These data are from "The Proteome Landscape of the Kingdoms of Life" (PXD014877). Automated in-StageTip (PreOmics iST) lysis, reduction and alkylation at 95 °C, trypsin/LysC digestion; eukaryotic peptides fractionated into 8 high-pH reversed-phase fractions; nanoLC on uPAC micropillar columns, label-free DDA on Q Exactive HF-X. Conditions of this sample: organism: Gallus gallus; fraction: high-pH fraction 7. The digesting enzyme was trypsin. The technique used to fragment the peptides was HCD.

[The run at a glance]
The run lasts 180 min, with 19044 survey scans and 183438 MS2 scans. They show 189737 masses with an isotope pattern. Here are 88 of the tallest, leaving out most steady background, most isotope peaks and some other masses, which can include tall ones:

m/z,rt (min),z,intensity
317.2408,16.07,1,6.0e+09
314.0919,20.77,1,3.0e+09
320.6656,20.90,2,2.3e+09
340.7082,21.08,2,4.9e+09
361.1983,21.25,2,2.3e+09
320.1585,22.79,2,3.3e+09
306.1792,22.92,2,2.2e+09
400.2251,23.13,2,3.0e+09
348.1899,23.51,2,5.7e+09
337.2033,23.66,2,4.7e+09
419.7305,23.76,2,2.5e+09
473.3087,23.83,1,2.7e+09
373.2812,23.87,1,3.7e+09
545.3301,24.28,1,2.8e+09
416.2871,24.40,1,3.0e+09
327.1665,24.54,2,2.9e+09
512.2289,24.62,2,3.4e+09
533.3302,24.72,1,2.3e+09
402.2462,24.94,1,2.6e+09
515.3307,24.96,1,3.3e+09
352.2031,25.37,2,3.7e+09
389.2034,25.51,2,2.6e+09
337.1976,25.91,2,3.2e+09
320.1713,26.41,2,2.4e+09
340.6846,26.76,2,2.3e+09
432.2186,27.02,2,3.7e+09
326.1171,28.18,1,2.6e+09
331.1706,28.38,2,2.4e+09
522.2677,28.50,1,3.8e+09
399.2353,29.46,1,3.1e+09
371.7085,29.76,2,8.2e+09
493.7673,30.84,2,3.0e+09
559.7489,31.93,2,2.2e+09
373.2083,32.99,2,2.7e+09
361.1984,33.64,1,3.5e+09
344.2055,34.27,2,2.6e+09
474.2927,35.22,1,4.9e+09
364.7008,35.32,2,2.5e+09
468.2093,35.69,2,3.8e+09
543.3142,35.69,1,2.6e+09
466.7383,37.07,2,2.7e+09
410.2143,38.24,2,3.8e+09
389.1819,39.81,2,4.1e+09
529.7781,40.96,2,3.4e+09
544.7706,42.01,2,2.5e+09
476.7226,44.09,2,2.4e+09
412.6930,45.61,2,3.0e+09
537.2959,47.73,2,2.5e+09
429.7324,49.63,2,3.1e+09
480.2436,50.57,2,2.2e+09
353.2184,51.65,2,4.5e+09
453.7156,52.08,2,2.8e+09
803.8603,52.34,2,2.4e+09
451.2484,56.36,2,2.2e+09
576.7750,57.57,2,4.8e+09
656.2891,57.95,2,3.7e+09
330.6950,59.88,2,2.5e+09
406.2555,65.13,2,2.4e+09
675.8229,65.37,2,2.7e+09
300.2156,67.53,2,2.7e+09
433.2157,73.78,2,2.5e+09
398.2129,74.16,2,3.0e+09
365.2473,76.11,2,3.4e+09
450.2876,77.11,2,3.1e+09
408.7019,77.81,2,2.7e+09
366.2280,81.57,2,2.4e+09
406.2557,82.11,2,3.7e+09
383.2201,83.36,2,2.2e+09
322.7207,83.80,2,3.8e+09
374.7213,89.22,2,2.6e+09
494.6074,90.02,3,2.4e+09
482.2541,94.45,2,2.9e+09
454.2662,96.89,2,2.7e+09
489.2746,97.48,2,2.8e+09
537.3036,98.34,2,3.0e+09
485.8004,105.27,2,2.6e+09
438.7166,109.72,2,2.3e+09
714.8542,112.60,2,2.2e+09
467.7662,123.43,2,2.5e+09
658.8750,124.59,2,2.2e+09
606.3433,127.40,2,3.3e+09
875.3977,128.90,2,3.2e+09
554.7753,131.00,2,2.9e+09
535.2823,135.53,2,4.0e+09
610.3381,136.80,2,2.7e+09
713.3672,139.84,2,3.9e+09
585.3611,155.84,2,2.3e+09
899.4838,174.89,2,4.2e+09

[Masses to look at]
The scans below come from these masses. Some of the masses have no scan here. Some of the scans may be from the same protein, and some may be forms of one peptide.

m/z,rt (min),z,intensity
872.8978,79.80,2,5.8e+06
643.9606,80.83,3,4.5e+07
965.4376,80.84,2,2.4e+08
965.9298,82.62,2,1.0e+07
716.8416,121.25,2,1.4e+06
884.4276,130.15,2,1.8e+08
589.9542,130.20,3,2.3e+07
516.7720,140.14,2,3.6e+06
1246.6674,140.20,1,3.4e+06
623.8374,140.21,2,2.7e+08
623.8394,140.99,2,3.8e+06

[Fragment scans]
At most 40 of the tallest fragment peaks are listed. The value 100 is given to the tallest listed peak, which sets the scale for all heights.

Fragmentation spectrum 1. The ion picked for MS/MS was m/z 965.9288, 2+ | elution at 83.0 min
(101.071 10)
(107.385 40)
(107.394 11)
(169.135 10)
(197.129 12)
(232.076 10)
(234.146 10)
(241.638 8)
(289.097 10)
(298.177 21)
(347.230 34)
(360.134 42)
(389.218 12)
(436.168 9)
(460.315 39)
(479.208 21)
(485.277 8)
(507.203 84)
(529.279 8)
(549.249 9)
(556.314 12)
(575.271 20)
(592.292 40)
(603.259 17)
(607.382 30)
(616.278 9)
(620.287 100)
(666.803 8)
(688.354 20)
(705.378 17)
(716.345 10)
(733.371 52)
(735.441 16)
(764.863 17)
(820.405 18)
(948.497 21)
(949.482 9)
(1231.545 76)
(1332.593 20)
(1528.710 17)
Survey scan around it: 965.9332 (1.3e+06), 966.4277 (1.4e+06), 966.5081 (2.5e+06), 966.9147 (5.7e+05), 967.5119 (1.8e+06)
Ranked matches: {"AN[+0.9840]SEPVTPSEDDIAEAER": "good, 85%"}
Assignments:
298.18: int PVT
575.27: y5
616.28: y11^2+
666.80: y12^2+
688.35: y6
716.35: y13^2+
764.86: y14^2+
1231.55: y11
1332.59: y12
1528.71: y14

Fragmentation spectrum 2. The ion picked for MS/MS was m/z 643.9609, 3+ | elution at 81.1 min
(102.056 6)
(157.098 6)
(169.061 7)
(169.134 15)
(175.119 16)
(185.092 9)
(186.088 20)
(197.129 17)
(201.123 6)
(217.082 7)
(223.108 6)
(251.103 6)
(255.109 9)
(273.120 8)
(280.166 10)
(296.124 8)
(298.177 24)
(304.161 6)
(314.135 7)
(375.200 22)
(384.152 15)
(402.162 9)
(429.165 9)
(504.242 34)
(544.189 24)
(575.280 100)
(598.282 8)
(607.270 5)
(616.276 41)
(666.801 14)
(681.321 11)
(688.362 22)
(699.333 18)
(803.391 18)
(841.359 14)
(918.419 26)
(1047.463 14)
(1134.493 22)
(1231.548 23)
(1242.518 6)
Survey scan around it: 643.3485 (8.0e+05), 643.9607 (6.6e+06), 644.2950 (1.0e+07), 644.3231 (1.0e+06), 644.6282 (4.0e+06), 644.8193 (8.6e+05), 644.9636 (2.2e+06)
Relative to scan 1, the neutral mass is about 0.98 Da lighter. The peaks in common include that scan's y5, y6, y11, y11^2+ and y12^2+.
Ranked matches: {"ANSEPVTPSEDDIAEAER": "firm, 99%"}
Assignments:
102.06: imm. E
157.10: int PS-CO
169.06: b2-NH3
169.13: int PV-CO
175.12: y1
185.09: int PS
186.09: b2
197.13: int PV
201.12: int VT
217.08: int SE
255.11: b3-H2O
273.12: b3
280.17: int PVT-H2O
296.12: int SEP-H2O
298.18: int PVT
304.16: y2
314.14: int SEP
375.20: y3
384.15: b4-H2O
402.16: b4
429.17: int PSED
504.24: y4
544.19: int PSEDD
575.28: y5
598.28: b6
607.27: y11-H2O^2+
616.28: y11^2+
666.80: y12^2+
681.32: b7-H2O
688.36: y6
699.33: b7
803.39: y7
918.42: y8
1047.46: y9
1134.49: y10
1231.55: y11
1242.52: b12

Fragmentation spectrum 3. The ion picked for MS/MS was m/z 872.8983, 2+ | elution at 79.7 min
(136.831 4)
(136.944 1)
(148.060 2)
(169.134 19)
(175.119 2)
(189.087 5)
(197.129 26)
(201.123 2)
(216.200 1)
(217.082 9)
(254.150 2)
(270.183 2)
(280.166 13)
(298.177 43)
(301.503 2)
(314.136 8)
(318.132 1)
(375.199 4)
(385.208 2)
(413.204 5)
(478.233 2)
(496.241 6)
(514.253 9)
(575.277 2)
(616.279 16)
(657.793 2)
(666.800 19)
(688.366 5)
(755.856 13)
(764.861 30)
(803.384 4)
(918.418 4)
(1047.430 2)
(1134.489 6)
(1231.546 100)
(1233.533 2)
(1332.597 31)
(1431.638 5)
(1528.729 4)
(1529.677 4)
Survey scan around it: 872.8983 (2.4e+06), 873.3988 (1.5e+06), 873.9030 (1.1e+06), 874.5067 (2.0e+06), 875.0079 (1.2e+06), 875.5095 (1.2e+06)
Compared with scan 2, this peptide measures about 185.08 Da lighter. The peaks in common include scan 2's y5, y6, y7, y8, y10, y11, y11^2+ and y12^2+. Moved by the same mass: scan 2's b4 to 217.08 (b2 here), b6 to 413.20 (b4 here), b7 to 514.25 (b5 here).
Ranked matches: {"SEPVTPSEDDIAEAER": "firm, 99%"}
Assignments:
169.13: int PV-CO
175.12: y1
189.09: a2
197.13: int PV
201.12: int VT
217.08: b2
280.17: int PVT-H2O
298.18: int PVT
314.14: b3
375.20: y3
385.21: a4
413.20: b4
496.24: b5-H2O
514.25: b5
575.28: y5
616.28: y11^2+
657.79: y12-H2O^2+
666.80: y12^2+
688.37: y6
755.86: y14-H2O^2+
764.86: y14^2+
803.38: y7
918.42: y8
1134.49: y10
1231.55: y11
1332.60: y12
1528.73: y14

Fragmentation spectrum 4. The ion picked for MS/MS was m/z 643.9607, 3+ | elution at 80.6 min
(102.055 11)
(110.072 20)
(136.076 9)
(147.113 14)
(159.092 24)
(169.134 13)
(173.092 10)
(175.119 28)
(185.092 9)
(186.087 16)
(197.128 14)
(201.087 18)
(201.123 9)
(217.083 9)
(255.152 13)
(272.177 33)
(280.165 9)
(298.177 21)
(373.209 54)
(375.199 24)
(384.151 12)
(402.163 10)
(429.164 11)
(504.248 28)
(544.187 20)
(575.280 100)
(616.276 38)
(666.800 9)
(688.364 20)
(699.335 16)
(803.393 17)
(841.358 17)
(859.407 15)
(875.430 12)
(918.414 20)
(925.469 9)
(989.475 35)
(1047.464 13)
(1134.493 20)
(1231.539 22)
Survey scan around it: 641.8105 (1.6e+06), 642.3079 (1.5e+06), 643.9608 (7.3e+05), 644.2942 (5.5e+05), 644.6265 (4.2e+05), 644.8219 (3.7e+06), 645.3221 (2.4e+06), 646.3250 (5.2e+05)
The same precursor as scan 2. The peaks in common include that scan's y6, y7, y8, y9, y10, y11, y11^2+ and y12^2+.
Ranked matches: {"ANSEPVTPSEDDIAEAER": "firm, 99%"}
Assignments:
102.06: imm. E
169.13: int PV-CO
173.09: int AE-CO
175.12: y1
185.09: int PS
186.09: b2
197.13: int PV
201.09: int AE
201.12: int VT
217.08: int SE
280.17: int PVT-H2O
298.18: int PVT
375.20: y3
384.15: b4-H2O
402.16: b4
429.16: int PSED
504.25: y4
544.19: int PSEDD
575.28: y5
616.28: y11^2+
666.80: y12^2+
688.36: y6
699.34: b7
803.39: y7
918.41: y8
1047.46: y9
1134.49: y10
1231.54: y11

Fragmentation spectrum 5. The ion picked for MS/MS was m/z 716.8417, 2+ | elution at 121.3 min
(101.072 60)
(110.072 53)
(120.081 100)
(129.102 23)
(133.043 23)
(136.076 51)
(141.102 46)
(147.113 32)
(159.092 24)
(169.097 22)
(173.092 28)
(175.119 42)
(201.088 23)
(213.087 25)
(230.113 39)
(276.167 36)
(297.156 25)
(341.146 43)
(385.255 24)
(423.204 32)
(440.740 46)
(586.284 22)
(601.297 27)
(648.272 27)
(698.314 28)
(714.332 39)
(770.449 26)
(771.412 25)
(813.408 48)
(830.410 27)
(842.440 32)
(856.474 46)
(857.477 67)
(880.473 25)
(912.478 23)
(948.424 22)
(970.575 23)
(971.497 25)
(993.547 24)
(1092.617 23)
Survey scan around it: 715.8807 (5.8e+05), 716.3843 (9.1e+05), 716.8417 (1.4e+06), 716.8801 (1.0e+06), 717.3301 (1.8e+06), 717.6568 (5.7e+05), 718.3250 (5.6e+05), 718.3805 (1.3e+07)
Ranked matches: {"AENFEAAVSFYGK": "firm, 99%"}
Assignments:
120.08: imm. F
129.10: y1-H2O
136.08: imm. Y
147.11: y1
173.09: a2
201.09: b2
601.30: y5
771.41: y7
842.44: y8
971.50: y9

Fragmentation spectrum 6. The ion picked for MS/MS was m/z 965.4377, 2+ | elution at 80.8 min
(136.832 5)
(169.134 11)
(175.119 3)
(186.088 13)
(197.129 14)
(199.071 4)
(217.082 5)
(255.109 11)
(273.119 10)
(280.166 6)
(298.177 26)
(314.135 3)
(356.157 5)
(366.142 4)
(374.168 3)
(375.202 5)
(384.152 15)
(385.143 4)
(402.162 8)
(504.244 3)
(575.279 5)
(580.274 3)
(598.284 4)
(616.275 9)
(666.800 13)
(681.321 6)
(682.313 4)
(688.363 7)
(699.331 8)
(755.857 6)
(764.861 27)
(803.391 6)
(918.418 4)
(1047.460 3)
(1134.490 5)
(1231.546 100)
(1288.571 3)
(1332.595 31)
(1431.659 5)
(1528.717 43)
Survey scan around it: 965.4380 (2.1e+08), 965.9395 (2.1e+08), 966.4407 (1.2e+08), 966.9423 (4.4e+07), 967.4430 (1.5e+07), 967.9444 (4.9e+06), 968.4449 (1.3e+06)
The same neutral mass as scan 2, at another charge and at about the same time. Recurring here: that scan's y6, y7, y8, y9, y10, y11, y11^2+ and y12^2+.
Ranked matches: {"ANSEPVTPSEDDIAEAER": "firm, 99%"}
Assignments:
169.13: int PV-CO
175.12: y1
186.09: b2
197.13: int PV
199.07: int SE-H2O
217.08: int SE
255.11: b3-H2O
273.12: b3
280.17: int PVT-H2O
298.18: int PVT
314.14: int SEP
374.17: a4
375.20: y3
384.15: b4-H2O
402.16: b4
504.24: y4
575.28: y5
580.27: b6-H2O
598.28: b6
616.28: y11^2+
666.80: y12^2+
681.32: b7-H2O
688.36: y6
699.33: b7
755.86: y14-H2O^2+
764.86: y14^2+
803.39: y7
918.42: y8
1047.46: y9
1134.49: y10
1231.55: y11
1332.60: y12
1431.66: y13
1528.72: y14

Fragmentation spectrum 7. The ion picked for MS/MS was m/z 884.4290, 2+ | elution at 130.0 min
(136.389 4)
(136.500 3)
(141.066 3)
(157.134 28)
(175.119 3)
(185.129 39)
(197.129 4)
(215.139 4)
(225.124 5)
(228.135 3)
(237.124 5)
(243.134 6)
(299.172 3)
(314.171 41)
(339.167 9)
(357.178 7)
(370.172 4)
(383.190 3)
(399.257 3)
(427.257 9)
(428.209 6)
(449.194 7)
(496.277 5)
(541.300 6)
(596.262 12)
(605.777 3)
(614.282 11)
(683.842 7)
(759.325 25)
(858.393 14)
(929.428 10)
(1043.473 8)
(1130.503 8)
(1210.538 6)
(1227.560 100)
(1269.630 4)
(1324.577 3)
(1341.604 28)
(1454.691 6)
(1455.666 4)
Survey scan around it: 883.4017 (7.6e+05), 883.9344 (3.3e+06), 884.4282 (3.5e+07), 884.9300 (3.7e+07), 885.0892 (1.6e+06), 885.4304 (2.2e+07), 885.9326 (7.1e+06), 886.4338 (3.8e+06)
Ranked matches: {"AIELNPSNAVYFC[+57.0215]NR": "firm, 99%"}
Assignments:
157.13: a2
175.12: y1
185.13: b2
215.14: int IE-CO
225.12: int IE-H2O
228.14: int LN
243.13: int IE
314.17: b3
339.17: int ELN-H2O
357.18: int ELN
370.17: int PSNA
399.26: a4
427.26: b4
449.19: y3
541.30: b5
596.26: y4
614.28: y10^2+
759.33: y5
858.39: y6
929.43: y7
1043.47: y8
1130.50: y9
1210.54: y10-NH3
1227.56: y10
1324.58: y11-NH3
1341.60: y11
1454.69: y12

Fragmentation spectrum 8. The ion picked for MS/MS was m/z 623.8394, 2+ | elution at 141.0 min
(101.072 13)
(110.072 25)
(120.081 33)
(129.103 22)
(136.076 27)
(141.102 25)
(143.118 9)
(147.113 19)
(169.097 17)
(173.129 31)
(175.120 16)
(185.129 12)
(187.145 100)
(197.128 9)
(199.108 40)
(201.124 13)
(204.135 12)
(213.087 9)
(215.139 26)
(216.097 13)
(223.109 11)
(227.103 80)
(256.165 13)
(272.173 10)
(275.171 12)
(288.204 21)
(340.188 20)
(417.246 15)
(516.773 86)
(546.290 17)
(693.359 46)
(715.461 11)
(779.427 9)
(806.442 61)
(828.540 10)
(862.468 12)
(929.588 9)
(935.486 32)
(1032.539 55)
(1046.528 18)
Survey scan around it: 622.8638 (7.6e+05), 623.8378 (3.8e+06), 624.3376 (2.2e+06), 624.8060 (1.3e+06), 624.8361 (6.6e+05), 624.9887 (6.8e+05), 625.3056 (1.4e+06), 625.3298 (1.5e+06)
Ranked matches: {"TLPEIFEAAAGK": "firm, 99%"}
Assignments:
120.08: imm. F
129.10: y1-H2O
147.11: y1
187.15: a2
197.13: b2-H2O
199.11: int PE-CO
204.14: y2
215.14: b2
227.10: int PE
275.17: y3
340.19: int LPE
417.25: y5
516.77: y10^2+
546.29: y6
693.36: y7
806.44: y8
935.49: y9
1032.54: y10

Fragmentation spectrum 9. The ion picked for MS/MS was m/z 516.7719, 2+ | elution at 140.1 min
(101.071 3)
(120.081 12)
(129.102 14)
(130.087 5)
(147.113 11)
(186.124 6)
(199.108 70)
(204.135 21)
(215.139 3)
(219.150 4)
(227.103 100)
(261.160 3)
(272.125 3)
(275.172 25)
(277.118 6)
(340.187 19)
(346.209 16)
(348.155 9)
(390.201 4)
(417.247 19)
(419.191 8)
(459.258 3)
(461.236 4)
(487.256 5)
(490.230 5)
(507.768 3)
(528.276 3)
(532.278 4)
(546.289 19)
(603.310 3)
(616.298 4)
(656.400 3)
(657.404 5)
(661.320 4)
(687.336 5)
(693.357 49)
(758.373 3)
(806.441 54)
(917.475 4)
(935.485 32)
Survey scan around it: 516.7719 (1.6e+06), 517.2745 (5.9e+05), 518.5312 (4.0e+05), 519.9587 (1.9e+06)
Against scan 8, this peptide measures about 214.13 Da lighter. Recurring here: that scan's y1, y2, y3, y5, y6, y7, y8 and y9.
Ranked matches: {"PEIFEAAAGK": "firm, 99%"}
Assignments:
120.08: imm. F
129.10: y1-H2O
130.09: y1-NH3
147.11: y1
186.12: y2-H2O
199.11: a2
204.14: y2
227.10: b2
261.16: int IF
272.13: int EAA
275.17: y3
277.12: int FE
340.19: b3
346.21: y4
348.16: int FEA
390.20: int EIF
417.25: y5
419.19: int FEAA
459.26: a4
487.26: b4
507.77: precursor-H2O^2+
528.28: y6-H2O
546.29: y6
616.30: b5
687.34: b6
693.36: y7
758.37: b7
806.44: y8
917.48: y9-H2O
935.49: y9

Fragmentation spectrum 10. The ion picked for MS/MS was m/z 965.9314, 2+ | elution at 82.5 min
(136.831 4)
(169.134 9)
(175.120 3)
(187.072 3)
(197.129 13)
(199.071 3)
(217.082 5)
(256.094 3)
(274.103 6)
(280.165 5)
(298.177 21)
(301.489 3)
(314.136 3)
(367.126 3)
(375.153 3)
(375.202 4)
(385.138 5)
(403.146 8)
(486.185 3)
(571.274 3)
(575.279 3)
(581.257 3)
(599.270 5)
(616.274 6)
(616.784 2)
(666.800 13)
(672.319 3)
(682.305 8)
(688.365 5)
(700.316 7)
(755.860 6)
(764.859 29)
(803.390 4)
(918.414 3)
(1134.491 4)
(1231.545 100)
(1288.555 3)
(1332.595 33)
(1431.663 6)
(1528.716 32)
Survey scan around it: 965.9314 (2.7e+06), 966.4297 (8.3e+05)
The same precursor as scan 1. Shared peaks include scan 1's y5, y6, y11, y11^2+, y12, y12^2+, y14 and y14^2+.
Ranked matches: {"AN[+0.9840]SEPVTPSEDDIAEAER": "firm, 98%"}
Assignments:
169.13: int PV-CO
175.12: y1
187.07: b2
197.13: int PV
199.07: int SE-H2O
217.08: int SE
256.09: b3-H2O
274.10: b3
280.17: int PVT-H2O
298.18: int PVT
314.14: int SEP
375.15: a4
375.20: y3
385.14: b4-H2O
403.15: b4
571.27: a6
575.28: y5
581.26: b6-H2O
599.27: b6
616.27: y11^2+
666.80: y12^2+
672.32: a7
682.31: b7-H2O
688.37: y6
700.32: b7
755.86: y14-H2O^2+
764.86: y14^2+
803.39: y7
918.41: y8
1134.49: y10
1231.55: y11
1332.60: y12
1431.66: y13
1528.72: y14

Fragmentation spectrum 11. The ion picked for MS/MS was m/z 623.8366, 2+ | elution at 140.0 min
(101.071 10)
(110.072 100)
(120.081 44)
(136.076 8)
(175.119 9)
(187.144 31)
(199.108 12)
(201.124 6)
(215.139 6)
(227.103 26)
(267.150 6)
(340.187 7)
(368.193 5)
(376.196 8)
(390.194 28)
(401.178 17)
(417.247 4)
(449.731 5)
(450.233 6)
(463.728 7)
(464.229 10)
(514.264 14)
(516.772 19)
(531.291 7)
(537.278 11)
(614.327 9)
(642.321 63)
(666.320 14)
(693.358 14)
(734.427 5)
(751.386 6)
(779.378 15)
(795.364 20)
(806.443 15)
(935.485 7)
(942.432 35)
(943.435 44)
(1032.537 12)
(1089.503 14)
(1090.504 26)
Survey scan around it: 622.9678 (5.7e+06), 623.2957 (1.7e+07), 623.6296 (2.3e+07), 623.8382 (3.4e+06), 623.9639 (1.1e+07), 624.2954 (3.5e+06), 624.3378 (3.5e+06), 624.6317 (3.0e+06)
The same precursor as scan 8. Recurring here: scan 8's b2, y5, y7, y8, y9, y10 and y10^2+.
Ranked matches: {"TLPEIFEAAAGK": "good, 90%"}
Assignments:
120.08: imm. F
187.14: a2
215.14: b2
340.19: int LPE
417.25: y5
516.77: y10^2+
693.36: y7
806.44: y8
935.49: y9
1032.54: y10
Apparently also in the isolation window: REDIQHFFEEFQSR (3+), giving y1 175.12, b3 401.18, b4 514.26, y4 537.28, b5 642.32, y5 666.32, b6 779.38, y6 795.36, y7 942.43, y8 1089.50

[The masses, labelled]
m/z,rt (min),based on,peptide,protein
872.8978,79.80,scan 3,SEPVTPSEDDIAEAER,SGTA
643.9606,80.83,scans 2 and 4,ANSEPVTPSEDDIAEAER,SGTA
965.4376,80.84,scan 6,ANSEPVTPSEDDIAEAER,SGTA
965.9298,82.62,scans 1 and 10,AN[+0.9840]SEPVTPSEDDIAEAER,SGTA
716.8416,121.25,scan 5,AENFEAAVSFYGK,SGTA
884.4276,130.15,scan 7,AIELNPSNAVYFC[+57.0215]NR,SGTA
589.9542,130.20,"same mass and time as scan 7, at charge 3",AIELNPSNAVYFC[+57.0215]NR,SGTA
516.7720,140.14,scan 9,PEIFEAAAGK,SGTA
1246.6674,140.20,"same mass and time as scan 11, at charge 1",TLPEIFEAAAGK,SGTA
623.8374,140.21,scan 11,TLPEIFEAAAGK,SGTA
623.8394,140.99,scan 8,TLPEIFEAAAGK,SGTA

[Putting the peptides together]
- Scans 1, 2, 3, 4, 5, 6, 7, 8, 9, 10 and 11: 6 peptides of Small glutamine-rich tetratricopeptide repeat-containing protein beta (SGTA, A0A8V1AGW4). These scans cover residues 57-68, 75-92 and 103-130 of its 330 residues.